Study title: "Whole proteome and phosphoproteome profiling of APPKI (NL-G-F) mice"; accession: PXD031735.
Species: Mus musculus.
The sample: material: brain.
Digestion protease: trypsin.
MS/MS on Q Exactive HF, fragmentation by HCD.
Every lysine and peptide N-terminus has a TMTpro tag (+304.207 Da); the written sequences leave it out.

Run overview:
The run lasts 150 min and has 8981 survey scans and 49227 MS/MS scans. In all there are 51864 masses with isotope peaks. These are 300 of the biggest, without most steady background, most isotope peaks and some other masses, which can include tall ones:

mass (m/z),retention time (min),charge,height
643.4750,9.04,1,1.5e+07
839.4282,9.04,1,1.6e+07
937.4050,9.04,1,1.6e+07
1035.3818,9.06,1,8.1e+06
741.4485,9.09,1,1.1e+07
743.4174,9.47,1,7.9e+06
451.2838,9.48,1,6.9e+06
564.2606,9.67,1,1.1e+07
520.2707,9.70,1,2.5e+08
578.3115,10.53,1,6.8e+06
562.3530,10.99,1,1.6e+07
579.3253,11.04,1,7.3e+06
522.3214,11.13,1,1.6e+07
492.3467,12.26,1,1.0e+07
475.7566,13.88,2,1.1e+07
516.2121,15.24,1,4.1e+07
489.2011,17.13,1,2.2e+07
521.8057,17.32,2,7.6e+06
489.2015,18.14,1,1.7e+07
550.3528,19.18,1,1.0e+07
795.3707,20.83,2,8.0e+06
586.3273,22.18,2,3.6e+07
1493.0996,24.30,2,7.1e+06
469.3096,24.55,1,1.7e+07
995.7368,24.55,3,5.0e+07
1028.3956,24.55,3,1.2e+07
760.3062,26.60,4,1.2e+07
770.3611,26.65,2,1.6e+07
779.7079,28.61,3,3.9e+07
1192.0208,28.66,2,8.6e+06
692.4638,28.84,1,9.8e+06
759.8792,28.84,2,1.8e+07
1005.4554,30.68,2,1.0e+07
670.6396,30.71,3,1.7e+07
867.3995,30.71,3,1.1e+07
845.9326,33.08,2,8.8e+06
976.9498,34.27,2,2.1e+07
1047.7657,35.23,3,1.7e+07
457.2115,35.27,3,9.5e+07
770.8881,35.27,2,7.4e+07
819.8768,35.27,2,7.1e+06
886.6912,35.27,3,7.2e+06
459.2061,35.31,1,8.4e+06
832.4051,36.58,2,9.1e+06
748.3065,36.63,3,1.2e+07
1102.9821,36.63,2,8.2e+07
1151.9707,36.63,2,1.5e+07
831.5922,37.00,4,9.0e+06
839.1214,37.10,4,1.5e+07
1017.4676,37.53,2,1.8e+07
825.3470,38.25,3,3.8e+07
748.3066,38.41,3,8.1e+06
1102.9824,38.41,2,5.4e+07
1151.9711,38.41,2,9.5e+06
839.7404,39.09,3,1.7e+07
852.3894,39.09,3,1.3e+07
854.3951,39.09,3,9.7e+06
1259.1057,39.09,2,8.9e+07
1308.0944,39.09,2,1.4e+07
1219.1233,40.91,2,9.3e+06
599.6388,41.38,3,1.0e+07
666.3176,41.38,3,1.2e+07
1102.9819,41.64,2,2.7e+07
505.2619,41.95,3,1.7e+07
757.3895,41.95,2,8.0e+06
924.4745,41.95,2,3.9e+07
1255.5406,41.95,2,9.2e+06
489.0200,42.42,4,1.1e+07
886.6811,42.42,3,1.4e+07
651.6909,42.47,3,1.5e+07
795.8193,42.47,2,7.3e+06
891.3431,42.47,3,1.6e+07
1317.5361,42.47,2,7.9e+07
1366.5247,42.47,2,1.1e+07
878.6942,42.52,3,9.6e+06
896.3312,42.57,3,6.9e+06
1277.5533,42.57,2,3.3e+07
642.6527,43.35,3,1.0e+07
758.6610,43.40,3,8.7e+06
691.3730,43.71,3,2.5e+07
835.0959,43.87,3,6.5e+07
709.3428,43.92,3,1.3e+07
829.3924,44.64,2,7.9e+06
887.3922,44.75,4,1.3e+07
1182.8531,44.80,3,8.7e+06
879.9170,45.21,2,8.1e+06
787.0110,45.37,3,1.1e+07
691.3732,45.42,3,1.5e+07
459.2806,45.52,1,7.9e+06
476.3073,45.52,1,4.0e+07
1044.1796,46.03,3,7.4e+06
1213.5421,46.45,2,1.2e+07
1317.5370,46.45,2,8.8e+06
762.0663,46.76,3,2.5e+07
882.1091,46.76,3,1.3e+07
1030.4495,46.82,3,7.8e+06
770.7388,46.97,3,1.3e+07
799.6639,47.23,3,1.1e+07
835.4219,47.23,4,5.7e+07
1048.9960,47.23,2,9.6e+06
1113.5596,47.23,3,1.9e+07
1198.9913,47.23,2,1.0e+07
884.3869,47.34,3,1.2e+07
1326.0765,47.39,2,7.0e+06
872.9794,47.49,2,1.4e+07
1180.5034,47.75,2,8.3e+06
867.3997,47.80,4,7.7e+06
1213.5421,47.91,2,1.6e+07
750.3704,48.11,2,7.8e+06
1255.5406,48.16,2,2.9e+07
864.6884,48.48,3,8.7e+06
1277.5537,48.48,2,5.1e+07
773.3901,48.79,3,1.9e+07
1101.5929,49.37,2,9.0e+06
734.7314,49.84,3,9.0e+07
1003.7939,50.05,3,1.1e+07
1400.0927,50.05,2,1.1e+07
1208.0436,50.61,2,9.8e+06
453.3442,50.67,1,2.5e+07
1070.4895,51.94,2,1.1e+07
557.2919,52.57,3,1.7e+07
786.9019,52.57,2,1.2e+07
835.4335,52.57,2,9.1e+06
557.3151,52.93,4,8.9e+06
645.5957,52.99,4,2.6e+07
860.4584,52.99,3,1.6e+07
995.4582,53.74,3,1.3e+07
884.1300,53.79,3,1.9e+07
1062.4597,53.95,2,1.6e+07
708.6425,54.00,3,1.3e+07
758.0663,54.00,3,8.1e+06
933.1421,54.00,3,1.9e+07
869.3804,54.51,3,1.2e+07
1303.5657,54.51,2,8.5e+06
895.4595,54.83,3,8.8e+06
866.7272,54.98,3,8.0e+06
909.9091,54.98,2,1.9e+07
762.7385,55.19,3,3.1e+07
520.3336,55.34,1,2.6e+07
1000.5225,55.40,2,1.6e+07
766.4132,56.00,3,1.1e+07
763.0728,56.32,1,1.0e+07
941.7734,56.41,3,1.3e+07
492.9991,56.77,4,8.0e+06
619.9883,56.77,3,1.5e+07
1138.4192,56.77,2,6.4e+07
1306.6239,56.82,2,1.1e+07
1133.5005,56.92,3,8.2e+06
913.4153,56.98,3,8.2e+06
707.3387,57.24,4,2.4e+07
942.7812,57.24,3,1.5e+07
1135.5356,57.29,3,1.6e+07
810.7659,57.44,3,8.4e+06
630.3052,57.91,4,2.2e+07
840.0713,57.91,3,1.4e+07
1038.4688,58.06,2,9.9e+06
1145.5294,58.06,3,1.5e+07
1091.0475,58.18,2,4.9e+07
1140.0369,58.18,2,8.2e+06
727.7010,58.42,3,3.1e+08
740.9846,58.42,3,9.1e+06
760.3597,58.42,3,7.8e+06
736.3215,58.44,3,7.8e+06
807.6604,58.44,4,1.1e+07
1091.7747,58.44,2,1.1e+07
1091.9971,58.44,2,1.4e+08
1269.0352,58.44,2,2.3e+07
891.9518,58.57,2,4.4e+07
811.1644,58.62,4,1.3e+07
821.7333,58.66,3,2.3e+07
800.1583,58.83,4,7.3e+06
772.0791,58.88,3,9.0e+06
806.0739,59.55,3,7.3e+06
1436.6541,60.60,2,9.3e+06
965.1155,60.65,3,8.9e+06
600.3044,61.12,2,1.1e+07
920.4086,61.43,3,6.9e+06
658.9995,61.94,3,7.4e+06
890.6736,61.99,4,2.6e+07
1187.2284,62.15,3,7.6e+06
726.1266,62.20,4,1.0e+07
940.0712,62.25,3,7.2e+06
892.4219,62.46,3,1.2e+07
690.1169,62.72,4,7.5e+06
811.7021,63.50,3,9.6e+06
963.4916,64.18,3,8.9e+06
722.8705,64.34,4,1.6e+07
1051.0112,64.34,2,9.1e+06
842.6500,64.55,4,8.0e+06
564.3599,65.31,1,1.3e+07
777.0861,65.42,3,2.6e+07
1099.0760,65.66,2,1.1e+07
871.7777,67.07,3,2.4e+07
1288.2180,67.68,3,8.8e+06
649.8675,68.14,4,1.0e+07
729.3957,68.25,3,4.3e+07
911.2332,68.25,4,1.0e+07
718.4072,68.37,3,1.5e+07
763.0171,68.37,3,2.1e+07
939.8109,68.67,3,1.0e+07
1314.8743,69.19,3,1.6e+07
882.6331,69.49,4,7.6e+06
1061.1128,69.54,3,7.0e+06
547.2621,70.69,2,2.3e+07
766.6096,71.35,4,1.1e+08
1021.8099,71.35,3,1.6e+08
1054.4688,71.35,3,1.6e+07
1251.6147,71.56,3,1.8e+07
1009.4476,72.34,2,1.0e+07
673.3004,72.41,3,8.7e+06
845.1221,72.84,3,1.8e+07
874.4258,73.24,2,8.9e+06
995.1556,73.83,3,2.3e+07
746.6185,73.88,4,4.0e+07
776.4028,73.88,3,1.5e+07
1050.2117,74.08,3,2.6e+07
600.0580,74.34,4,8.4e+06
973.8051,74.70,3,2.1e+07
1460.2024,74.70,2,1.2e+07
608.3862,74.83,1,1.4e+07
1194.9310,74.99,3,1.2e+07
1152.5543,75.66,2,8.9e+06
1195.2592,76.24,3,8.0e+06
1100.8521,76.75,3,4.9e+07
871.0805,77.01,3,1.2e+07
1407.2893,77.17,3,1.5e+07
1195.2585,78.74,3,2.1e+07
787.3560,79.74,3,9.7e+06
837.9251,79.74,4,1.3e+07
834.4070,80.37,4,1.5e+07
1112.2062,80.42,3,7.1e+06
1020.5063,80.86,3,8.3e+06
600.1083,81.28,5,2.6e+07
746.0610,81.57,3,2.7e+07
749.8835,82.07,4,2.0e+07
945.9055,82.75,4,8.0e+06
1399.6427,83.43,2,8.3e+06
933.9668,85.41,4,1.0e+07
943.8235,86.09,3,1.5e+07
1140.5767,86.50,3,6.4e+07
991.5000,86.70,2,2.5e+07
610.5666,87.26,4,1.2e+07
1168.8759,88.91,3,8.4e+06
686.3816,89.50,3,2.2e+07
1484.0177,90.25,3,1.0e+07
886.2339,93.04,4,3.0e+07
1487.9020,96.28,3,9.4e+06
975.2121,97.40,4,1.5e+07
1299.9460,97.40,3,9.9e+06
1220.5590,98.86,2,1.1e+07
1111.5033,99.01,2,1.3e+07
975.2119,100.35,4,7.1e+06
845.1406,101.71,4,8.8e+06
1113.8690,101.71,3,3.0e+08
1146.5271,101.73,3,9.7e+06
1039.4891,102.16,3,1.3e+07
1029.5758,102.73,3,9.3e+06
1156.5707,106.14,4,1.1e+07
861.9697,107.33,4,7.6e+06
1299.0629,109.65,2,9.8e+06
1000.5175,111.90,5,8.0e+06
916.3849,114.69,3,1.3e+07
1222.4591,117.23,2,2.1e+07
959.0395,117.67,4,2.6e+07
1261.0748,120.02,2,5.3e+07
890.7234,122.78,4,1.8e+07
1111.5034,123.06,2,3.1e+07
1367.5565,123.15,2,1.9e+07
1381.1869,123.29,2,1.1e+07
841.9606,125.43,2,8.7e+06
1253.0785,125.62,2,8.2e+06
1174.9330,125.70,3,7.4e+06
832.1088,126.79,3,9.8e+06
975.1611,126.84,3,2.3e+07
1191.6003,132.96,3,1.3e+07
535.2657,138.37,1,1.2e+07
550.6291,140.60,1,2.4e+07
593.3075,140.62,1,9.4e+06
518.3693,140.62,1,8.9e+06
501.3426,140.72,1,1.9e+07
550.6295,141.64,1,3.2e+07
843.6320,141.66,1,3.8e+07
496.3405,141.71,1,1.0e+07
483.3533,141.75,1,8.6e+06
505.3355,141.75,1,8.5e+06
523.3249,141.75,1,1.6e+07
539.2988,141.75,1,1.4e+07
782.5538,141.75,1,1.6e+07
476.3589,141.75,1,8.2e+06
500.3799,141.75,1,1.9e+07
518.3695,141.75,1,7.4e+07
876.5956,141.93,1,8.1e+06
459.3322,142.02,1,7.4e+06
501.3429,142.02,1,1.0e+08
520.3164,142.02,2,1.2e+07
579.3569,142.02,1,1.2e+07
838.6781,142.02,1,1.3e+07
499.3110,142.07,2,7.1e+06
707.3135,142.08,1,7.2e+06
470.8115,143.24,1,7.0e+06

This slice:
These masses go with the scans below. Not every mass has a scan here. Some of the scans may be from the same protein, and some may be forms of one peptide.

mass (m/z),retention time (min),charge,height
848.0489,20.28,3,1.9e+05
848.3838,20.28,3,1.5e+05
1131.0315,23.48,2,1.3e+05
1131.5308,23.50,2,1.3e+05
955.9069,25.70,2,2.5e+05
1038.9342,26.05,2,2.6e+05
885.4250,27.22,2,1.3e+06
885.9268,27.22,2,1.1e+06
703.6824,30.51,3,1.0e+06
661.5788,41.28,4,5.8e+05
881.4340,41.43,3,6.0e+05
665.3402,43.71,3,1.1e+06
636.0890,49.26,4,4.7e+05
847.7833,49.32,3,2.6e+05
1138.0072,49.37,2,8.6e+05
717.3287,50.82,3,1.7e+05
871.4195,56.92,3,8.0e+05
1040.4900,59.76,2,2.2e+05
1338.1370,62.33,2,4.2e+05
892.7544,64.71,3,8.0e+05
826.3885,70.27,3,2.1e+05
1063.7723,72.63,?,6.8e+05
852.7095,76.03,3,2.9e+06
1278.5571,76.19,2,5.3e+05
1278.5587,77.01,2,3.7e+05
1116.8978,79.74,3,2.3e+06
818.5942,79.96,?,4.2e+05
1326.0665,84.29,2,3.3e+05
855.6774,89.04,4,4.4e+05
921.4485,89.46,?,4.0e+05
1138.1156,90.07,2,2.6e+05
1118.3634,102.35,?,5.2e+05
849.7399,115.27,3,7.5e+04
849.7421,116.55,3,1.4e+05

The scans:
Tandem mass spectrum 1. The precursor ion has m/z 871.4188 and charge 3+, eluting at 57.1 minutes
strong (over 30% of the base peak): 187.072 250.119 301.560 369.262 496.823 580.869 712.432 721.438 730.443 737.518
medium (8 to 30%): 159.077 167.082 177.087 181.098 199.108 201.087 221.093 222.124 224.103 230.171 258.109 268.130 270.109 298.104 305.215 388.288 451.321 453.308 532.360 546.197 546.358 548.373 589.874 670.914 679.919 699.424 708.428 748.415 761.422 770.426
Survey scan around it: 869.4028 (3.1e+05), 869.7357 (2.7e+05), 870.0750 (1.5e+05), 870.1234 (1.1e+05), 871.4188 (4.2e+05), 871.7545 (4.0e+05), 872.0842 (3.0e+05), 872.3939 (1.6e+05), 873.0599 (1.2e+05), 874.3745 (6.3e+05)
Fragment matches: y2 +AS at 177.087 | b1 +K at 737.518 | b1 2+ at 369.262 | b3 2+ +PA at 453.308 | b4 2+ +S at 496.823 | b5 2+ +V at 546.358 | y2-H2O at 159.077 | b6-H3PO4 2+ at 580.869 | b8-H3PO4 2+ at 679.919 | b9-H3PO4 2+ at 730.443 | b9-H2O 2+ at 770.426 | internal GEA at 258.109 | whole tag at 305.215
Shortlist:
  KPASVS[Phospho]PTTPTS[Phospho]PTEGEAS (toss-up, 50%)
  KPASVS[Phospho]PTT[Phospho]PTSPTEGEAS (long shot, 15%)
  KPASVS[Phospho]PTTPTSPT[Phospho]EGEAS (long shot, 10%)
  KPASVS[Phospho]PTTPT[Phospho]SPTEGEAS (long shot, 5%)

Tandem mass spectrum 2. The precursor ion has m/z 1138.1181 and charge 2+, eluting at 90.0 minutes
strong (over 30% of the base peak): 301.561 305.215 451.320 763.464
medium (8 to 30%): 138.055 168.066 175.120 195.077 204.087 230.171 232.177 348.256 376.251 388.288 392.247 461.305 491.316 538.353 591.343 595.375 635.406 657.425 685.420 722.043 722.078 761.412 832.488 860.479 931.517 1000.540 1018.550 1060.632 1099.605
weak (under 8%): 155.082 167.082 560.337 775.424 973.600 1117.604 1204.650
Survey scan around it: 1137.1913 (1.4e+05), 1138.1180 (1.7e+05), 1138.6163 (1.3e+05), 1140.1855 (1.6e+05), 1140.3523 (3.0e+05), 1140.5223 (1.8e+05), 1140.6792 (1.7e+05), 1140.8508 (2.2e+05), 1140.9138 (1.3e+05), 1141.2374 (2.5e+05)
Fragment matches: y1 +K at 451.320 | y2 +S at 538.353 | y3 +G at 595.375 | y5 +PA at 763.464 | y7 +PI at 973.600 | y8 +S at 1060.632 | b1 +S at 392.247 | b2 +V at 491.316 | b3-H3PO4 at 560.337 | b5-H3PO4 at 761.412 | b6-H3PO4 at 860.479 | b7-H3PO4 at 931.517 | b8-H3PO4 at 1018.550 | b10-H3PO4 at 1204.650 | whole tag at 305.215
Shortlist:
  SVS[Phospho]SNVASVSPIPAGSK (likely, 70%)
  SVSS[Phospho]NVASVSPIPAGSK (long shot, 25%)

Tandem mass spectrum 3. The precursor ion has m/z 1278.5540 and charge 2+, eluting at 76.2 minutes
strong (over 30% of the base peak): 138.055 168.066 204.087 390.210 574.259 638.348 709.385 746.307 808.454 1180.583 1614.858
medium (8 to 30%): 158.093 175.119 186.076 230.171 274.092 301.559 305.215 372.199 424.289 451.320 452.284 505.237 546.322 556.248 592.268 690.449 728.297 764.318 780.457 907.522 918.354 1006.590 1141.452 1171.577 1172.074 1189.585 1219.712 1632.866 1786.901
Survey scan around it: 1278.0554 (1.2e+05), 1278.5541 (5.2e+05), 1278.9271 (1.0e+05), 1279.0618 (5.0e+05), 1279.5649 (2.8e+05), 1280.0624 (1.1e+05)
Fragment matches: y1 +R at 175.119 | y3 +QS at 390.210 | y4 +D at 505.237 | b1 +F at 452.284 | b3 +GE at 638.348 | b4 +A at 709.385 | b5 +V at 808.454 | b6 +V at 907.522 | b7 +V at 1006.590 | b9 +GR at 1219.712 | y1-NH3 at 158.093 | y3-H2O at 372.199 | y5-H3PO4 at 574.259 | y7-H3PO4 at 746.307 | y9-H3PO4 at 918.354 | b14-H3PO4 at 1614.858 | b16-H3PO4 at 1786.901 | a1 at 424.289 | a5 at 780.457 | whole tag at 305.215
Shortlist:
  FGEAVVVGRPGS[Phospho]GDGDS[Phospho]DQSR (near certain, 99%)

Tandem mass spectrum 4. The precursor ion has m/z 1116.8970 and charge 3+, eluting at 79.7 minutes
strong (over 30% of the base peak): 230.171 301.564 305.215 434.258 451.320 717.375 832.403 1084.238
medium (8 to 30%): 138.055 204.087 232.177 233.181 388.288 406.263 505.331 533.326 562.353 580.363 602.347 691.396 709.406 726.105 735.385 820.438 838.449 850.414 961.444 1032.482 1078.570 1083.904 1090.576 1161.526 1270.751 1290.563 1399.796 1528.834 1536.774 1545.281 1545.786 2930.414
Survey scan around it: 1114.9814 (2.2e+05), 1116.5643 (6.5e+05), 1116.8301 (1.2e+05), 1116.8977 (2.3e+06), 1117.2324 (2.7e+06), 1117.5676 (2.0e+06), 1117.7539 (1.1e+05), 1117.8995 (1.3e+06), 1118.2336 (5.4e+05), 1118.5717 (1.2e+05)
Fragment matches: y1 +K at 451.320 | y2 +E at 580.363 | y3 +E at 709.406 | y4 +E at 838.449 | y5 +K at 1270.751 | y6 +E at 1399.796 | y7 +E at 1528.834 | b1 +E at 434.258 | b2 +V at 533.326 | y2-H2O at 562.353 | y3-H2O at 691.396 | y4-H2O at 820.438 | b3-H3PO4 at 602.347 | b4-H3PO4 at 717.375 | b5-H3PO4 at 832.403 | b6-H3PO4 at 961.444 | b7-H3PO4 at 1032.482 | b8-H3PO4 at 1161.526 | b9-H3PO4 at 1290.563 | a1 at 406.263 | a2 at 505.331 | precursor-H3PO4 3+ at 1084.238 | whole tag at 305.215
Shortlist:
  EVS[Phospho]DDEAEEKEEKEEEK (near certain, 99%)

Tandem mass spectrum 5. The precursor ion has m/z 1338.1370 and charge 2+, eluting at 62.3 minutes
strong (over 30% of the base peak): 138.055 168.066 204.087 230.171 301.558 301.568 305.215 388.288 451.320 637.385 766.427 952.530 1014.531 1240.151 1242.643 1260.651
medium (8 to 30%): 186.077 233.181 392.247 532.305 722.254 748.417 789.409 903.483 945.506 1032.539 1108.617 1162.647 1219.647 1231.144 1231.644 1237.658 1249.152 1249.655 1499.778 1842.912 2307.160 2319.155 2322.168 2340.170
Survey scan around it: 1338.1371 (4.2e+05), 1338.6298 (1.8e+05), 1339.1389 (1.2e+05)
Fragment matches: y1 +K at 451.320 | y3 +GE at 637.385 | y4 +E at 766.427 | y6 +SV at 952.530 | y8 +GV at 1108.617 | y9 +E at 1237.658 | b1 +S at 392.247 | y4-H2O at 748.417 | y9-H2O at 1219.647 | b3-H3PO4 at 532.305 | b5-H3PO4 at 789.409 | b6-H3PO4 at 945.506 | whole tag at 305.215
Shortlist:
  SAS[Phospho]QERS[Phospho]LDEGVSVEGEK (very likely, 85%)

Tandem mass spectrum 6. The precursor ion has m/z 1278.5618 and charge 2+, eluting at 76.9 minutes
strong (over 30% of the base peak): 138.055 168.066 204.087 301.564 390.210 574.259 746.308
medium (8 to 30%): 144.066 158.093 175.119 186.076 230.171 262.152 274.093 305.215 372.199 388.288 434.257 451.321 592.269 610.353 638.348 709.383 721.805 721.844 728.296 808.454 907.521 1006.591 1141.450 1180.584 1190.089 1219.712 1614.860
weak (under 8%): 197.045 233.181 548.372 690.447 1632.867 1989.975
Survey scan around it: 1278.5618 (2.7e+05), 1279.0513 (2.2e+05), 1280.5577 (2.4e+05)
Same precursor as scan 3. Shared peaks include that scan's b3, b4, b5, b6, b7, b9, y1 and y3.
Fragment matches: y1 +R at 175.119 | y2 +S at 262.152 | y3 +Q at 390.210 | b3 +FGE at 638.348 | b4 +A at 709.383 | b5 +V at 808.454 | b6 +V at 907.521 | b7 +V at 1006.591 | b9 +GR at 1219.712 | y1-NH3 at 158.093 | y3-H2O at 372.199 | y5-H3PO4 at 574.259 | y7-H3PO4 at 746.308 | b14-H3PO4 at 1614.860 | a3 at 610.353 | whole tag at 305.215
Shortlist:
  FGEAVVVGRPGS[Phospho]GDGDS[Phospho]DQSR (near certain, 99%)

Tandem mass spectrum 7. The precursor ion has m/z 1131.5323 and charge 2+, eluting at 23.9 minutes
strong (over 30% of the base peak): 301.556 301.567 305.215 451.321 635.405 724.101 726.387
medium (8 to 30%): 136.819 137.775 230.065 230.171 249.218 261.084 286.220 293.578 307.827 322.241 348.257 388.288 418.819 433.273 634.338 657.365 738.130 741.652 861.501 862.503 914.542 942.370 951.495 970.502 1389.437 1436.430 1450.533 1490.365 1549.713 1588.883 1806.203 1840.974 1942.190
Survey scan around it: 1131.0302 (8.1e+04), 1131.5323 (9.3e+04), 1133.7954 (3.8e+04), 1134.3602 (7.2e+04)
Fragment matches: y1 +K at 451.321 | y3 +PS at 635.405 | y5 +PE at 861.501 | b1 +Q at 433.273 | b3 +SH at 657.365 | b4-H3PO4 at 726.387 | b6-H3PO4 at 951.495 | whole tag at 305.215 | y5 isotope at 862.503
Shortlist:
  QSHS[Phospho]PQPSS[Phospho]PEPSK at M+1 (toss-up, 55%)
  QSHS[Phospho]PQPS[Phospho]SPEPSK at M+1 (long shot, 35%)

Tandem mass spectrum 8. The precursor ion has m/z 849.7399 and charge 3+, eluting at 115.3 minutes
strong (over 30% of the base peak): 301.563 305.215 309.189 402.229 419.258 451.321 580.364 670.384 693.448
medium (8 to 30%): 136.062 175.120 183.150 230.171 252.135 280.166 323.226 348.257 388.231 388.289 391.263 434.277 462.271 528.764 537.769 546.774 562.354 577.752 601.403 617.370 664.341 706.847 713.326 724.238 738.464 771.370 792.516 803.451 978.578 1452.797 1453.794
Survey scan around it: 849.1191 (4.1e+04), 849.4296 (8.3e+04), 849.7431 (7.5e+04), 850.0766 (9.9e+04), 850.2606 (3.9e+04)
Fragment matches: y1 +K at 451.321 | y2 +E at 580.364 | y3 +L at 693.448 | y4 +V at 792.516 | y6 +GE at 978.578 | y2-H2O at 562.354 | y11-H2O 2+ at 771.370 | b3-H3PO4 at 617.370 | b3-H3PO4 2+ at 309.189 | b4-H3PO4 at 803.451 | b4-H3PO4 2+ at 402.229 | whole tag at 305.215
Shortlist:
  RSS[Phospho]WSS[Phospho]DEGIGEVLEK (toss-up, 40%)
  RSS[Phospho]WS[Phospho]SDEGIGEVLEK (long shot, 25%)
  RS[Phospho]SWSS[Phospho]DEGIGEVLEK (long shot, 15%)
  RS[Phospho]SWS[Phospho]SDEGIGEVLEK (long shot, 10%)

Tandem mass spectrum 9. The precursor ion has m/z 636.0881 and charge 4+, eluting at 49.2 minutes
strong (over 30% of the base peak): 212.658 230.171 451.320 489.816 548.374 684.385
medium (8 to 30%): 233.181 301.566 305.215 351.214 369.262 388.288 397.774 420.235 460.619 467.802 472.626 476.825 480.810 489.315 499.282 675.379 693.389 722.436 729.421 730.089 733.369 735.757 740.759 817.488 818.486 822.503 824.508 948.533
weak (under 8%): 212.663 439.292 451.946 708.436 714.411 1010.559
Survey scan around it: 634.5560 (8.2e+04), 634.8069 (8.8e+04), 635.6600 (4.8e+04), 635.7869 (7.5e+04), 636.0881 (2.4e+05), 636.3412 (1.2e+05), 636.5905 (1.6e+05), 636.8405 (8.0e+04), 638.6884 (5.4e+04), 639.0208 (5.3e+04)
Fragment matches: y1 +K at 451.320 | y2 +P at 548.374 | y4 +SS at 722.436 | y6 +PE at 948.533 | y10 2+ at 733.369 | b1 2+ +K at 369.262 | b2 2+ +G at 397.774 | y10-H3PO4 2+ at 684.385 | b3-H2O 2+ at 439.292 | b4-H3PO4 2+ at 489.816 | internal PPR at 351.214 | whole tag at 305.215
Shortlist:
  KGTT[Phospho]PPRS[Phospho]PESSPK (toss-up, 60%)
  KGT[Phospho]TPPRS[Phospho]PESSPK (long shot, 35%)

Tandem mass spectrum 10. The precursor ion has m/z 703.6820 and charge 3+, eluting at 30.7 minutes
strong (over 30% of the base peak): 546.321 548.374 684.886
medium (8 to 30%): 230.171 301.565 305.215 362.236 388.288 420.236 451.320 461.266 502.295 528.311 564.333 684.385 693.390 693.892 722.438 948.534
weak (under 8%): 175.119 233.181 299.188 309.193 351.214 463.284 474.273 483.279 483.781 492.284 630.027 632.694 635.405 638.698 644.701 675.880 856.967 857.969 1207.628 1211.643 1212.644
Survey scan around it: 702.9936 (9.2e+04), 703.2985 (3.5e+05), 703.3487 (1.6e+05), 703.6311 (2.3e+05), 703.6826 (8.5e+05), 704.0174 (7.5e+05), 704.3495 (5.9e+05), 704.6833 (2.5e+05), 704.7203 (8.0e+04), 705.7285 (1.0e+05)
Fragment matches: y1 +K at 451.320 | y2 +P at 548.374 | y3 +S at 635.405 | y4 +S at 722.438 | y6 +PE at 948.534 | b1 +G at 362.236 | b2 +T at 463.284 | y10-H3PO4 2+ at 684.385 | b3-H3PO4 at 546.321 | internal PPR at 351.214 | whole tag at 305.215 | y10-H3PO4 2+ isotope at 684.886
Shortlist:
  GTT[Phospho]PPRS[Phospho]PESSPK (very likely, 95%)

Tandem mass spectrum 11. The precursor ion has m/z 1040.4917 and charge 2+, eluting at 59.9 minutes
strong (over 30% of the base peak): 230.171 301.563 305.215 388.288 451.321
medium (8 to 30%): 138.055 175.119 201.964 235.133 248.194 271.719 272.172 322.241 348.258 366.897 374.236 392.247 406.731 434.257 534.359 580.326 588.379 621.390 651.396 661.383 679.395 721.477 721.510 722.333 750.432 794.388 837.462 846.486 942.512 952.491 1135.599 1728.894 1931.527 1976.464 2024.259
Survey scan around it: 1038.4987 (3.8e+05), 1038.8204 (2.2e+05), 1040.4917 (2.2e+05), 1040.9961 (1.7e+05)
Fragment matches: y1 +K at 451.321 | b1 +S at 392.247 | b3 +ST at 580.326 | b4 +V at 679.395 | b5 +A at 750.432 | y2-H3PO4 at 534.359 | y3-H3PO4 at 621.390 | y5-H3PO4 at 837.462 | y6-H3PO4 at 952.491 | b4-H2O at 661.383 | a4 at 651.396 | whole tag at 305.215
Shortlist:
  SSTVAS[Phospho]LDTDST[Phospho]K (very likely, 85%)
  SSTVAS[Phospho]LDTDS[Phospho]TK (long shot, 10%)

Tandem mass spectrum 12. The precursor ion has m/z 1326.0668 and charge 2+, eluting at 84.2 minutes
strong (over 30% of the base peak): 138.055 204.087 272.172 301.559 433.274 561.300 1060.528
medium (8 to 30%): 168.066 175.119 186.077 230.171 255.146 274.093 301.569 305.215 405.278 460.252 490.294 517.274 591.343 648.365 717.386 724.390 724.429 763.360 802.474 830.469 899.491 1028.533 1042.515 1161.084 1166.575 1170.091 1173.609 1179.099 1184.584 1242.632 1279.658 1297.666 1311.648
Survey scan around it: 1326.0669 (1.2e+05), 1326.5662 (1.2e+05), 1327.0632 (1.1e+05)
Fragment matches: y1 +R at 175.119 | y2 +P at 272.172 | y4 +ST at 460.252 | y5 +T at 561.300 | y7 +SD at 763.360 | y10 +PSI at 1060.528 | y11 +I at 1173.609 | b1 +Q at 433.274 | b2 +G at 490.294 | b3 +T at 591.343 | b4 +G at 648.365 | y2-NH3 at 255.146 | y10-H2O at 1042.515 | y12-H3PO4 at 1242.632 | b5-H3PO4 at 717.386 | b6-H3PO4 at 830.469 | a1 at 405.278 | whole tag at 305.215
Shortlist:
  QGTGS[Phospho]LSES[Phospho]S[Phospho]IPSISDTSTPR (toss-up, 45%)
  QGTGS[Phospho]LS[Phospho]ESS[Phospho]IPSISDTSTPR (long shot, 30%)
  QGTGSLS[Phospho]ES[Phospho]S[Phospho]IPSISDTSTPR (long shot, 20%)

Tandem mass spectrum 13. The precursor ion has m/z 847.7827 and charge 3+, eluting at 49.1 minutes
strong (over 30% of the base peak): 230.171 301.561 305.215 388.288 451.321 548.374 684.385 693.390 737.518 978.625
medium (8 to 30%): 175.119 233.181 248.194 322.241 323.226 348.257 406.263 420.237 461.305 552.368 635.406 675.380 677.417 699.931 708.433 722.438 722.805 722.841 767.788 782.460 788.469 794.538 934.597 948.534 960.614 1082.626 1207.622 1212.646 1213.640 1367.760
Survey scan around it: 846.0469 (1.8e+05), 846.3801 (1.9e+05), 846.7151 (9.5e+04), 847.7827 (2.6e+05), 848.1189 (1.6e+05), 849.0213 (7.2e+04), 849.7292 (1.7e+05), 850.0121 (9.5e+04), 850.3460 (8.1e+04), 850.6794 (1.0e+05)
Against scan 10, the neutral mass is about 432.30 Da heavier. Shared peaks include that scan's y1, y2, y3, y4 and y6. Shifted by that mass: that scan's b1 to 794.538 (b2 here).
Fragment matches: y1 +K at 451.321 | y2 +P at 548.374 | y3 +S at 635.406 | y4 +S at 722.438 | y6 +PE at 948.534 | b1 +K at 737.518 | b2 +G at 794.538 | y10-H3PO4 at 1367.760 | y10-H3PO4 2+ at 684.385 | b4-H3PO4 at 978.625 | whole tag at 305.215
Shortlist:
  KGTT[Phospho]PPRS[Phospho]PESSPK (very likely, 90%)
  KGT[Phospho]TPPRS[Phospho]PESSPK (long shot, 5%)

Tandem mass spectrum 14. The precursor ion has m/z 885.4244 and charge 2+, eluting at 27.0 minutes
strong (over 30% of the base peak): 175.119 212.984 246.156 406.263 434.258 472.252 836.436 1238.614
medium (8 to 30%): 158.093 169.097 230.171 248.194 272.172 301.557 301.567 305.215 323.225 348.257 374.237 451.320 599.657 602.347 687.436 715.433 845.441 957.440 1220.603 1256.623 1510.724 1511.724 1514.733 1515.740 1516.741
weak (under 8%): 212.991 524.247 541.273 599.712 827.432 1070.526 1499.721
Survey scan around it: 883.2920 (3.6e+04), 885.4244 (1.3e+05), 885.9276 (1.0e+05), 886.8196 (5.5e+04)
Fragment matches: y1 +R at 175.119 | y2 +A at 246.156 | y4 +PE at 472.252 | b1 +E at 434.258 | b3 +PA at 602.347 | b4 +I at 715.433 | y1-NH3 at 158.093 | y5-H3PO4 at 541.273 | y9-H3PO4 at 957.440 | y10-H3PO4 at 1070.526 | y12-H3PO4 at 1238.614 | a1 at 406.263 | a4 at 687.436 | precursor-H3PO4 2+ at 836.436 | internal PA at 169.097 | whole tag at 305.215
Shortlist:
  EPAISSQNS[Phospho]PEAR (very likely, 90%)

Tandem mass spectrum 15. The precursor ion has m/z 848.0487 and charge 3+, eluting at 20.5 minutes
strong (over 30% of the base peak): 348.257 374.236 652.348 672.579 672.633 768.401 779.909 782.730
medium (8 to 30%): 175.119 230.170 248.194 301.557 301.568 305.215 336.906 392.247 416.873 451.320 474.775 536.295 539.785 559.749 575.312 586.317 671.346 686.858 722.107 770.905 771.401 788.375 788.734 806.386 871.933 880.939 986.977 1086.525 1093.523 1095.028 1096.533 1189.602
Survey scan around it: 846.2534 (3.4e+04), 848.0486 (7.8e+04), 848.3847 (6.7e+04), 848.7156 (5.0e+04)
Fragment matches: y1 +R at 175.119 | y6 at 671.346 | y7 +P at 768.401 | y10 2+ +PQR at 575.312 | y12 2+ +PG at 652.348 | y11-NH3 at 1189.602 | y13-H3PO4 2+ at 686.858 | y15-H3PO4 2+ at 779.909 | y17-H3PO4 2+ at 880.939 | y19-H3PO4 2+ at 986.977 | b3-H3PO4 at 586.317 | b5-H3PO4 at 788.375 | internal PGPQR at 536.295 | whole tag at 305.215
Shortlist:
  S[Phospho]PDSDSVS[Phospho]PGPQRPPPSSQR (very likely, 85%)

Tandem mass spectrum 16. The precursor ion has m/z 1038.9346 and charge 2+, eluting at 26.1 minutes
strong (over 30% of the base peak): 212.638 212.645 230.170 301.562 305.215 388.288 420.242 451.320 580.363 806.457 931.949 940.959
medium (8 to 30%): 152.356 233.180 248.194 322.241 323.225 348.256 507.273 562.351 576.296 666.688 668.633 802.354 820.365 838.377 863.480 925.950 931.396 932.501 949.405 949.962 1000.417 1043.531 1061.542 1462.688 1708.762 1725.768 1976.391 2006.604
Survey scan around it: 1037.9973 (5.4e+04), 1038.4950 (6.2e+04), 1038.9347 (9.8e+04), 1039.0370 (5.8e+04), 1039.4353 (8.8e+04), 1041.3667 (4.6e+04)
Fragment matches: y1 +K at 451.320 | y2 +E at 580.363 | y4 +PE at 806.457 | y5 +G at 863.480 | b1 +D at 420.242 | b2 +S at 507.273 | y2-H2O at 562.351 | y6-H3PO4 at 932.501 | y7-H3PO4 at 1061.542 | b3-H3PO4 at 576.296 | b5-H3PO4 at 820.365 | b6-H3PO4 at 949.405 | whole tag at 305.215
Shortlist:
  DSS[Phospho]EDES[Phospho]GPEEK (near certain, 98%)

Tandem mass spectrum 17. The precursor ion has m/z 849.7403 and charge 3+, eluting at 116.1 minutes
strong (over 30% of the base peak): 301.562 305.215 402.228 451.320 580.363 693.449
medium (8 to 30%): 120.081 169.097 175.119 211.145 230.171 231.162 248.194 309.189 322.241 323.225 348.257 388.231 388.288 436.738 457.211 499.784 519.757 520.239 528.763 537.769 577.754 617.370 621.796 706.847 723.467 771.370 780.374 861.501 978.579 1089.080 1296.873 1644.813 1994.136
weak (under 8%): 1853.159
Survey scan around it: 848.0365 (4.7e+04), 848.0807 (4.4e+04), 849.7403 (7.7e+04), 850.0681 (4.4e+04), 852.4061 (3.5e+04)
Fragment matches: y1 +K at 451.320 | y2 +E at 580.363 | y3 +L at 693.449 | y6 +GEV at 978.579 | y11 2+ at 780.374 | b1 2+ +R at 231.162 | y11-H2O 2+ at 771.370 | b3-H3PO4 at 617.370 | b3-H3PO4 2+ at 309.189 | b4-H3PO4 2+ at 402.228 | whole tag at 305.215
Shortlist:
  RSS[Phospho]WSS[Phospho]DEGIGEVLEK (long shot, 35%)
  RSS[Phospho]WS[Phospho]SDEGIGEVLEK (long shot, 30%)
  RS[Phospho]SWSS[Phospho]DEGIGEVLEK (long shot, 20%)
  RS[Phospho]SWS[Phospho]SDEGIGEVLEK (long shot, 15%)

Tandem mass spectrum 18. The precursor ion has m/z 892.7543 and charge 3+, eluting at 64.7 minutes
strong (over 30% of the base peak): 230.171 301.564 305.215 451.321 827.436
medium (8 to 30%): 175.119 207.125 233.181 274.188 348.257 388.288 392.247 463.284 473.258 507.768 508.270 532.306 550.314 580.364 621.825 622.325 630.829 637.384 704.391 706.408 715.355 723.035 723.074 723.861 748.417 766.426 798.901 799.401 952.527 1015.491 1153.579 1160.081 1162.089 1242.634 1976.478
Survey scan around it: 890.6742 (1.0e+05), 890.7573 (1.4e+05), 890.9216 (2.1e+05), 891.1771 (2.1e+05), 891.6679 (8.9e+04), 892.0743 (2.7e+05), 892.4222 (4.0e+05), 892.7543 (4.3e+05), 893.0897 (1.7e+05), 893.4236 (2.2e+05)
Fragment matches: y1 +K at 451.321 | y2 +E at 580.364 | y3 +G at 637.384 | y4 +E at 766.426 | b1 +S at 392.247 | b2 +A at 463.284 | y4-H2O at 748.417 | b3-H3PO4 at 532.306 | b6-H3PO4 2+ at 473.258 | b9-H3PO4 2+ at 630.829 | b11-H3PO4 2+ at 723.861 | whole tag at 305.215
Shortlist:
  SAS[Phospho]QERSLDEGVS[Phospho]VEGEK at M+1 (likely, 65%)
  SASQERS[Phospho]LDEGVS[Phospho]VEGEK at M+1 (long shot, 30%)

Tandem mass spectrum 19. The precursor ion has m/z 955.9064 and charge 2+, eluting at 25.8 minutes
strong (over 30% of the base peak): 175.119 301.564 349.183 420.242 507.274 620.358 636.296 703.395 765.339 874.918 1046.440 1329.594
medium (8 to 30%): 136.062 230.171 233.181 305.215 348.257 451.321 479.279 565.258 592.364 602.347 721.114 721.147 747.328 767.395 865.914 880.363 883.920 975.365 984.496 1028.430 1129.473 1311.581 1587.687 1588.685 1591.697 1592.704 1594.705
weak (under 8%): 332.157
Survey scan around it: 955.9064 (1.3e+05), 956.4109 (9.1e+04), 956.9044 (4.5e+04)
Fragment matches: y1 +R at 175.119 | y3 +SS at 349.183 | y5 +SE at 565.258 | y6 +A at 636.296 | y7 +E at 765.339 | y8 +D at 880.363 | b1 +D at 420.242 | b2 +S at 507.274 | b3 +L at 620.358 | b4 +M[Oxidation] at 767.395 | y3-NH3 at 332.157 | y7-H2O at 747.328 | y10-H3PO4 at 1046.440 | b3-H2O at 602.347 | b4-CH4SO at 703.395 | a2 at 479.279 | a3 at 592.364 | whole tag at 305.215
Shortlist:
  DSLM[Oxidation]PS[Phospho]DEASESSR (near certain, 99%)

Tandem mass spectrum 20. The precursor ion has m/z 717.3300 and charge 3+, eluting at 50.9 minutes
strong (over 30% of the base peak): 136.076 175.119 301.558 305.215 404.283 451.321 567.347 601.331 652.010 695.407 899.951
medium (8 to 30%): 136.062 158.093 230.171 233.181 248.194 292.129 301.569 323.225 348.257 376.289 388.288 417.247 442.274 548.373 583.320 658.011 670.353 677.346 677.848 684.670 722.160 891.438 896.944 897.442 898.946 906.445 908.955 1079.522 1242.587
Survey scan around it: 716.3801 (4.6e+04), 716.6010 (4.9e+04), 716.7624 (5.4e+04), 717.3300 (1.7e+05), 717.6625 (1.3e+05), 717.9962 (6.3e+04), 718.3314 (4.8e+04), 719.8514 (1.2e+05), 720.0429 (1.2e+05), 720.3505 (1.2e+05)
Fragment matches: y1 +R at 175.119 | y3 +LE at 417.247 | y5 +PS at 601.331 | b1 +V at 404.283 | b2 +Y at 567.347 | b3 +Q at 695.407 | y1-NH3 at 158.093 | y5-H2O at 583.320 | y6-H3PO4 at 670.353 | a1 at 376.289 | precursor-H3PO4 3+ at 684.670 | internal YQ at 292.129 | Y immonium at 136.076 | whole tag at 305.215
Shortlist:
  VYQYS[Phospho]NSRS[Phospho]PSLER (toss-up, 40%)
  VYQY[Phospho]SNSRS[Phospho]PSLER (long shot, 35%)
  VYQYSNS[Phospho]RS[Phospho]PSLER (long shot, 15%)

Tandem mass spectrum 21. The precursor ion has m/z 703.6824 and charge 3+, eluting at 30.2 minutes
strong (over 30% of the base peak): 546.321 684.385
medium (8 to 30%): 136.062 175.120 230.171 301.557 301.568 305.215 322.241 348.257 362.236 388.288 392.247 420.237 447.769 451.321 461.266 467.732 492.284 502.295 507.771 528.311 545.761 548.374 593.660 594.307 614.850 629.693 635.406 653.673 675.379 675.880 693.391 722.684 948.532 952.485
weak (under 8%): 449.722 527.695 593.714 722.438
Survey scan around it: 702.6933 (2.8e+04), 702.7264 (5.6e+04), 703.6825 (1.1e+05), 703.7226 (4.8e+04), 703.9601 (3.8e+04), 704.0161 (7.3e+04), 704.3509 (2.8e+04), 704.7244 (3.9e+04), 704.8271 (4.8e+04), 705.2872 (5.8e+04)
Same precursor as scan 10. The peaks in common include scan 10's b1, y1, y2, y3, y4 and y6.
Fragment matches: y1 +K at 451.321 | y2 +P at 548.374 | y3 +S at 635.406 | y4 +S at 722.438 | y6 +PE at 948.532 | b1 +G at 362.236 | y10-H3PO4 2+ at 684.385 | b3-H3PO4 at 546.321 | whole tag at 305.215
Shortlist:
  GTT[Phospho]PPRS[Phospho]PESSPK (very likely, 90%)
  GT[Phospho]TPPRS[Phospho]PESSPK (long shot, 5%)

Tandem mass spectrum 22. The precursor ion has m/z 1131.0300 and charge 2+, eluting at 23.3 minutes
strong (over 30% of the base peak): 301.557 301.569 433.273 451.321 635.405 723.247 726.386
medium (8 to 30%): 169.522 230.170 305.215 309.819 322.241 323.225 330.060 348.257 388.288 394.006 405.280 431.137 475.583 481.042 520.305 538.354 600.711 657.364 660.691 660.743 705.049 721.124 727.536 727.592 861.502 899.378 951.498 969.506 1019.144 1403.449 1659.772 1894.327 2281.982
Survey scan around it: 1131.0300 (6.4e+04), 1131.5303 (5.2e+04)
Fragment matches: y1 +K at 451.321 | y2 +S at 538.354 | y3 +P at 635.405 | y5 +PE at 861.502 | b1 +Q at 433.273 | b2 +S at 520.305 | b3 +H at 657.364 | b4-H3PO4 at 726.386 | b6-H3PO4 at 951.498 | a1 at 405.280 | whole tag at 305.215
Shortlist:
  QSHS[Phospho]PQPSS[Phospho]PEPSK (toss-up, 40%)
  QSHSPQPS[Phospho]S[Phospho]PEPSK (long shot, 35%)
  QSHS[Phospho]PQPS[Phospho]SPEPSK (long shot, 25%)

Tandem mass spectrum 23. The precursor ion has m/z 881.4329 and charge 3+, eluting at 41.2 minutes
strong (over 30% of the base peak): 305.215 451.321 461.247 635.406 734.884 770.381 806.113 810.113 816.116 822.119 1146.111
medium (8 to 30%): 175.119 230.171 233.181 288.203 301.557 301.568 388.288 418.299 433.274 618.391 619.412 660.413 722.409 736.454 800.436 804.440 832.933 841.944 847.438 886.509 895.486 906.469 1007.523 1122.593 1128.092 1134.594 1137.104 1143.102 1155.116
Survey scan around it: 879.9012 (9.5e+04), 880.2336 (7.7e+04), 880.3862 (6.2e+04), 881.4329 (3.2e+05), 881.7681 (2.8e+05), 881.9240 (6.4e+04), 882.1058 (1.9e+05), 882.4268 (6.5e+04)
Fragment matches: y1 +K at 451.321 | y3 +PS at 635.406 | y4 +T at 736.454 | b1 +Q at 433.274 | b3 +AR at 660.413 | b5 +PE at 886.509 | whole tag at 305.215
Shortlist:
  QARPES[Phospho]S[Phospho]SRGGSLETPSK (long shot, 15%)
  QARPES[Phospho]SS[Phospho]RGGSLETPSK (long shot, 10%)
  QARPES[Phospho]SSRGGS[Phospho]LETPSK (long shot, 10%)
  QARPESS[Phospho]SRGGS[Phospho]LETPSK (long shot, 10%)

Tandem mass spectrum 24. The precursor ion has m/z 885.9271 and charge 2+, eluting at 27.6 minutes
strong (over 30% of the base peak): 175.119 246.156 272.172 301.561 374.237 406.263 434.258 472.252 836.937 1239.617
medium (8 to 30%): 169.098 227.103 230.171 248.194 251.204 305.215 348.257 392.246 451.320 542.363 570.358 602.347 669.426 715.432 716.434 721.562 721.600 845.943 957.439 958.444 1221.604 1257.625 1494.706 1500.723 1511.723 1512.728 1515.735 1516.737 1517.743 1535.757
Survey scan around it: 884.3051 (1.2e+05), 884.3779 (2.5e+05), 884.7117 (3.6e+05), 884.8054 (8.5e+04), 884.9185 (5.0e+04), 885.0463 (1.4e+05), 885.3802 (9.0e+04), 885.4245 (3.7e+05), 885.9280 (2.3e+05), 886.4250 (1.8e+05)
Fragment matches: y1 +R at 175.119 | y2 +A at 246.156 | y4 +PE at 472.252 | b1 +E at 434.258 | b3 +PA at 602.347 | b4 +I at 715.432 | y9-H3PO4 at 957.439 | a1 at 406.263 | whole tag at 305.215 | b4 isotope at 716.434 | y9-H3PO4 isotope at 958.444
Shortlist:
  EPAISSQNS[Phospho]PEAR at M+1 (toss-up, 40%)
  EPAIS[Phospho]SQNSPEAR at M+1 (long shot, 30%)
  EPAISS[Phospho]QNSPEAR at M+1 (long shot, 15%)

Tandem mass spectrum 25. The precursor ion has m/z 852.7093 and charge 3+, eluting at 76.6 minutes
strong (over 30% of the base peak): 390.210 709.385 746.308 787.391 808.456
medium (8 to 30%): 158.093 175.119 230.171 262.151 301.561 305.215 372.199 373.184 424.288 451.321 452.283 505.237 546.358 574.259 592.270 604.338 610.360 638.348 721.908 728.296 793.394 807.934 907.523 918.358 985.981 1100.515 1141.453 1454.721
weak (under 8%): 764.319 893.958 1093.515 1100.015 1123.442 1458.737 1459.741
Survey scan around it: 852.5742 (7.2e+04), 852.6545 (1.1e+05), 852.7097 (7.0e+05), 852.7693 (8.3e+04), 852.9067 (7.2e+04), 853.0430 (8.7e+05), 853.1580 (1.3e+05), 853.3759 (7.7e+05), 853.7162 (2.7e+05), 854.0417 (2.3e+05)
Same neutral mass as scan 6, in a different charge state and at about the same time. Shared peaks include scan 6's b3, b4, b5, b6, y1, y2 and y3.
Fragment matches: y1 +R at 175.119 | y2 +S at 262.151 | y3 +Q at 390.210 | y4 +D at 505.237 | b1 +F at 452.283 | b3 +GE at 638.348 | b4 +A at 709.385 | b5 +V at 808.456 | b6 +V at 907.523 | b9 2+ +VGR at 610.360 | y1-NH3 at 158.093 | y3-H2O at 372.199 | y3-NH3 at 373.184 | y5-H3PO4 at 574.259 | y7-H3PO4 at 746.308 | y9-H3PO4 at 918.358 | b12-H3PO4 2+ at 721.908 | b14-H3PO4 2+ at 807.934 | b16-H3PO4 2+ at 893.958 | a1 at 424.288 | whole tag at 305.215
Shortlist:
  FGEAVVVGRPGS[Phospho]GDGDS[Phospho]DQSR (near certain, 99%)

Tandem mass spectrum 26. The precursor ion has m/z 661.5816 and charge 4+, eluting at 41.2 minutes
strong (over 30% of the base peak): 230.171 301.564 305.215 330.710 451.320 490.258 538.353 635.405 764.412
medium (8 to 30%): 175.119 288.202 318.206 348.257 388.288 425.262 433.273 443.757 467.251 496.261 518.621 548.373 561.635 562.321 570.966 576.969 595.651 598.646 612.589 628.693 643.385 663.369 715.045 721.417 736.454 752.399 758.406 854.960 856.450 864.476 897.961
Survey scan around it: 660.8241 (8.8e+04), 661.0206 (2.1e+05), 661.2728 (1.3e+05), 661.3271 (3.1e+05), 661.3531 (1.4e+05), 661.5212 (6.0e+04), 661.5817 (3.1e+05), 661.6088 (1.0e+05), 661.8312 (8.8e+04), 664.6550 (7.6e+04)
Fragment matches: y1 +K at 451.320 | y2 +S at 538.353 | y3 +P at 635.405 | y3 2+ at 318.206 | y4 +T at 736.454 | b1 +Q at 433.273 | b3 2+ +AR at 330.710 | b5 2+ +PE at 443.757 | b3-NH3 at 643.385 | whole tag at 305.215
Shortlist:
  QARPESSS[Phospho]RGGS[Phospho]LETPSK at M+1 (long shot, 15%)
  QARPES[Phospho]SSRGGS[Phospho]LETPSK at M+1 (long shot, 15%)
  QARPESS[Phospho]SRGGS[Phospho]LETPSK at M+1 (long shot, 15%)
  QARPES[Phospho]SS[Phospho]RGGSLETPSK at M+1 (long shot, 10%)

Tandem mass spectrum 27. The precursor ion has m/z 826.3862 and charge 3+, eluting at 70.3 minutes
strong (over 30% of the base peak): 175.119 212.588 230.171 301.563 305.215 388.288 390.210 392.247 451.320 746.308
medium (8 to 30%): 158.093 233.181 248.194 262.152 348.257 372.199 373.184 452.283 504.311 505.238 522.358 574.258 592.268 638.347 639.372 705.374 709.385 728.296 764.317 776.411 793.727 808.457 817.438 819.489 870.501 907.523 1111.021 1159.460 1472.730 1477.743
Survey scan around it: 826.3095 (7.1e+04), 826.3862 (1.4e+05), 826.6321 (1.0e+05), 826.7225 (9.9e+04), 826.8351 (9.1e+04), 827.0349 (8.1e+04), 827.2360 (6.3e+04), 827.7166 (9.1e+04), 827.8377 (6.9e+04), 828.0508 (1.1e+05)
Fragment matches: y1 +R at 175.119 | y2 +S at 262.152 | y3 +Q at 390.210 | y4 +D at 505.238 | y5 +S at 592.268 | y7 +GD at 764.317 | b1 +F at 452.283 | b3 +GE at 638.347 | b4 +A at 709.385 | b5 +V at 808.457 | b6 +V at 907.523 | y1-NH3 at 158.093 | y3-H2O at 372.199 | y3-NH3 at 373.184 | y5-H2O at 574.258 | y7-H2O at 746.308 | y12-H3PO4 at 1159.460 | whole tag at 305.215
Shortlist:
  FGEAVVVGRPGS[Phospho]GDGDSDQSR at M+1 (toss-up, 55%)
  FGEAVVVGRPGSGDGDS[Phospho]DQSR at M+1 (toss-up, 40%)

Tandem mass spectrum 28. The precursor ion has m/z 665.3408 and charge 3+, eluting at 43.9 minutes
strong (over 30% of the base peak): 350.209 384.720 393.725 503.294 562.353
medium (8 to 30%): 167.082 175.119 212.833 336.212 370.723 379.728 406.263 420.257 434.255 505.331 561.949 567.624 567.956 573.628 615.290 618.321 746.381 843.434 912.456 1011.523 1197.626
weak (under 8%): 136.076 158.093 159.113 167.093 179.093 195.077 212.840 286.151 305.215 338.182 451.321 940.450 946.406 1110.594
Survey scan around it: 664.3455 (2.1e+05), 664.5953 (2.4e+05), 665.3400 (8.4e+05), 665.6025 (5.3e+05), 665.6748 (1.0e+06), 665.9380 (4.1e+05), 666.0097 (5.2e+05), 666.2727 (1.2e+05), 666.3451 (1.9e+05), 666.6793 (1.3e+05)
Fragment matches: y1 +R at 175.119 | y4 +TVQ at 503.294 | y5 +D at 618.321 | y6 +Q at 746.381 | y7 +P at 843.434 | b1 +T at 406.263 | b2 +V at 505.331 | b3 +G at 562.353 | b4 2+ +H at 350.209 | b5 2+ +S at 393.725 | y1-NH3 at 158.093 | y2-NH3 at 286.151 | y8-H3PO4 at 912.456 | y9-H3PO4 at 1011.523 | y10-H3PO4 at 1110.594 | y11-H3PO4 at 1197.626 | b5-H2O 2+ at 384.720 | b6-H2O 2+ at 434.255 | whole tag at 305.215
Shortlist:
  TVGHSVVS[Phospho]PQDTVQR (near certain, 98%)

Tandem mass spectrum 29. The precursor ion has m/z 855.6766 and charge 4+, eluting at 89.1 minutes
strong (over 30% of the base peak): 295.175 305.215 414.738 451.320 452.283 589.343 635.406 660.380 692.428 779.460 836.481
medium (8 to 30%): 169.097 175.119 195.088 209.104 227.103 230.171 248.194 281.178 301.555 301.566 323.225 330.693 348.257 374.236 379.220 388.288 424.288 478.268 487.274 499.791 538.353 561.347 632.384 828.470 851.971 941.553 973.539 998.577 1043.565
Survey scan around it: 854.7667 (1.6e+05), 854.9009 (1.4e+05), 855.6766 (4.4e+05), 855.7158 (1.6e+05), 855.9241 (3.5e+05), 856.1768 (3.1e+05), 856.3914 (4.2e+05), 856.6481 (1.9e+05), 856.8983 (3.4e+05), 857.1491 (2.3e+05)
Fragment matches: y1 +K at 451.320 | y2 +S at 538.353 | y3 +P at 635.406 | y4 +G at 692.428 | y5 +S at 779.460 | y6 +G at 836.481 | y7 +H at 973.539 | y7 2+ at 487.274 | b1 +F at 452.283 | b2 +H at 589.343 | b2 2+ at 295.175 | b3 +A at 660.380 | b3 2+ at 330.693 | b4 2+ +P at 379.220 | b5 +A at 828.470 | b5 2+ at 414.738 | b6 +L at 941.553 | b7 +G at 998.577 | b7 2+ at 499.791 | y7-H2O 2+ at 478.268 | b14-H3PO4 2+ at 851.971 | a1 at 424.288 | a2 at 561.347 | a3 at 632.384 | internal AP at 169.097 | internal HG at 195.088 | internal HA at 209.104 | internal PE at 227.103 | whole tag at 305.215
Shortlist:
  FHAPALGPEPAART[Phospho]PEGS[Phospho]PVHGSGPSK (near certain, 99%)

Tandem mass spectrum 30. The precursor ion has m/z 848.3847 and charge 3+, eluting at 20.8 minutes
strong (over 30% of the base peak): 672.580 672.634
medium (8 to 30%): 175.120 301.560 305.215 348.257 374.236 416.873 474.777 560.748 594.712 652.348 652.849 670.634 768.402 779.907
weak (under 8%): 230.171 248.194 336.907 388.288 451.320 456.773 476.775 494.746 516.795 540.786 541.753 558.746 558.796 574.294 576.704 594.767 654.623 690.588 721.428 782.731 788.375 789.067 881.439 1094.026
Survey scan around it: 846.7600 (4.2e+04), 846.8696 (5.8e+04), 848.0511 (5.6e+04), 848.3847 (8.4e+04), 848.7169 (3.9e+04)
Fragment matches: y1 +R at 175.120 | y5 at 574.294 | y7 +PP at 768.402 | y12 2+ at 652.348 | y15-H3PO4 2+ at 779.907 | b5-H3PO4 at 788.375 | whole tag at 305.215 | y12 2+ isotope at 652.849
Shortlist:
  S[Phospho]PDSDSVS[Phospho]PGPQRPPPSSQR at M+1 (toss-up, 55%)
  S[Phospho]PDSDS[Phospho]VSPGPQRPPPSSQR at M+1 (long shot, 25%)

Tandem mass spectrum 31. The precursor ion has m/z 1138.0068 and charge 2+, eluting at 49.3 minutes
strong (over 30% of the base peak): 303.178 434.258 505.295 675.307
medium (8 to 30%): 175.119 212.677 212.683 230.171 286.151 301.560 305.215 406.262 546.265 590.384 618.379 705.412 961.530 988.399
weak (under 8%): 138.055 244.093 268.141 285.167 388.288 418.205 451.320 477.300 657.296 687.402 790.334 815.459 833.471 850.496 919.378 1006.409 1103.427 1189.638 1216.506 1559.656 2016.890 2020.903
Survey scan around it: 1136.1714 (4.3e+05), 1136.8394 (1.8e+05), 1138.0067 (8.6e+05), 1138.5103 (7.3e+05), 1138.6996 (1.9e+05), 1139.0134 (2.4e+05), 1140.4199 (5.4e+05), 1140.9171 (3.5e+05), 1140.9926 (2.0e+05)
Fragment matches: y1 +R at 175.119 | y2 +Q at 303.178 | y3 +D at 418.205 | y4 +Q at 546.265 | y5 +E at 675.307 | y6 +D at 790.334 | y7 +E at 919.378 | b1 +E at 434.258 | b2 +A at 505.295 | b3 +L at 618.379 | b4 +S at 705.412 | b5 +Q at 833.471 | b6 +Q at 961.530 | b8 +LD at 1189.638 | y2-H2O at 285.167 | y2-NH3 at 286.151 | y5-H2O at 657.296 | y8-H3PO4 at 988.399 | y9-H3PO4 at 1103.427 | y10-H3PO4 at 1216.506 | y13-H3PO4 at 1559.656 | b4-H2O at 687.402 | b5-H2O at 815.459 | a1 at 406.262 | a2 at 477.300 | a3 at 590.384 | internal QD at 244.093 | whole tag at 305.215
Shortlist:
  EALSQQLDS[Phospho]EDEQDQR (near certain, 99%)

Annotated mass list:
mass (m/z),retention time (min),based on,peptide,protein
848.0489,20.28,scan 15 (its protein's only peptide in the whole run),S[Phospho]PDSDSVS[Phospho]PGPQRPPPSSQR,Zfr2 (rests on one peptide)
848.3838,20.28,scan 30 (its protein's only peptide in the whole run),S[Phospho]PDSDSVS[Phospho]PGPQRPPPSSQR at M+1 (site uncertain),Zfr2 (rests on one peptide)
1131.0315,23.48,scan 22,QSHS[Phospho]PQPSS[Phospho]PEPSK (site uncertain),Jph1
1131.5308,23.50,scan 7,QSHS[Phospho]PQPSS[Phospho]PEPSK at M+1 (site uncertain),Jph1
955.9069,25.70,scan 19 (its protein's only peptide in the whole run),DSLM[Oxidation]PS[Phospho]DEASESSR,Cacnb3 (rests on one peptide)
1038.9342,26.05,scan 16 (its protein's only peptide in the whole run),DSS[Phospho]EDES[Phospho]GPEEK,Macrod2 (rests on one peptide)
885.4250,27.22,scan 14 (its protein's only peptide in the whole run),EPAISSQNS[Phospho]PEAR,Tcea1 (rests on one peptide)
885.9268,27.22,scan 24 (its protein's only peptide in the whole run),EPAISSQNS[Phospho]PEAR at M+1 (site uncertain),Tcea1 (rests on one peptide)
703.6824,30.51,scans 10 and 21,GTT[Phospho]PPRS[Phospho]PESSPK,Jph1
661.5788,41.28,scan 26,QARPESSS[Phospho]RGGS[Phospho]LETPSK at M+1 (only a guess),"Ildr2, if the peptide is right"
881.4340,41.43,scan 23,QARPES[Phospho]S[Phospho]SRGGSLETPSK (only a guess),"Ildr2, if the peptide is right"
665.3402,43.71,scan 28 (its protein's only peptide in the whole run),TVGHSVVS[Phospho]PQDTVQR,Pmm1 (rests on one peptide)
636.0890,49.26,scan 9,KGTT[Phospho]PPRS[Phospho]PESSPK (site uncertain),Jph1
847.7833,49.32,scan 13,KGTT[Phospho]PPRS[Phospho]PESSPK (site uncertain),Jph1
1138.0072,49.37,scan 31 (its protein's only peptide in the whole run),EALSQQLDS[Phospho]EDEQDQR,Arl13b (rests on one peptide)
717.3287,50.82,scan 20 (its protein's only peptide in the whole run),VYQYS[Phospho]NSRS[Phospho]PSLER (site uncertain),Zeb2 (rests on one peptide)
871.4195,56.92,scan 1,KPASVS[Phospho]PTTPTS[Phospho]PTEGEAS (site uncertain),Dync1li1
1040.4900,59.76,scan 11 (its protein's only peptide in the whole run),SSTVAS[Phospho]LDTDST[Phospho]K (site uncertain),Itgb1bp1 (rests on one peptide)
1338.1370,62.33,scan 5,SAS[Phospho]QERS[Phospho]LDEGVSVEGEK,Cacna1e
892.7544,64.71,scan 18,SAS[Phospho]QERSLDEGVS[Phospho]VEGEK at M+1 (site uncertain),Cacna1e
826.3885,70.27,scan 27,FGEAVVVGRPGS[Phospho]GDGDSDQSR at M+1 (site uncertain),Cacna1e
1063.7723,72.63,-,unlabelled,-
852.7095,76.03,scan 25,FGEAVVVGRPGS[Phospho]GDGDS[Phospho]DQSR,Cacna1e
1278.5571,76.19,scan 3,FGEAVVVGRPGS[Phospho]GDGDS[Phospho]DQSR,Cacna1e
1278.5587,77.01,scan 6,FGEAVVVGRPGS[Phospho]GDGDS[Phospho]DQSR,Cacna1e
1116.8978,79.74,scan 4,EVS[Phospho]DDEAEEKEEKEEEK,Hsp90aa1
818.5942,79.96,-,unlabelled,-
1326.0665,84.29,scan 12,QGTGS[Phospho]LSES[Phospho]S[Phospho]IPSISDTSTPR (site uncertain),Cacna1e
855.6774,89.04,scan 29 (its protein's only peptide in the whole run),FHAPALGPEPAART[Phospho]PEGS[Phospho]PVHGSGPSK,Apc2 (rests on one peptide)
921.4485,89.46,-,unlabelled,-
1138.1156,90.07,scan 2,SVS[Phospho]SNVASVSPIPAGSK (site uncertain),Dync1li1
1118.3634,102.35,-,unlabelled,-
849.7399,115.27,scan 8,RSS[Phospho]WSS[Phospho]DEGIGEVLEK (site uncertain),Tmem94
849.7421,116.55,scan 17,RSS[Phospho]WSS[Phospho]DEGIGEVLEK (site uncertain),Tmem94

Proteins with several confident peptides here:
- Scans 1 and 2: 2 peptides of Cytoplasmic dynein 1 light intermediate chain 1 (Dync1li1, Q8R1Q8). These scans cover residues 412-428 and 505-523 of its 523 residues.
- Scans 3, 5, 6, 12, 18, 25 and 27: 3 peptides of Voltage-dependent R-type calcium channel subunit alpha-1E (Cacna1e, Q61290). These scans cover residues 4-24, 942-959 and 2093-2113 of its 2272 residues.
- Scans 7, 9, 10, 13, 21 and 22: 3 peptides of Junctophilin-1 (Jph1, Q9ET80). These scans cover residues 458-485 of its 660 residues.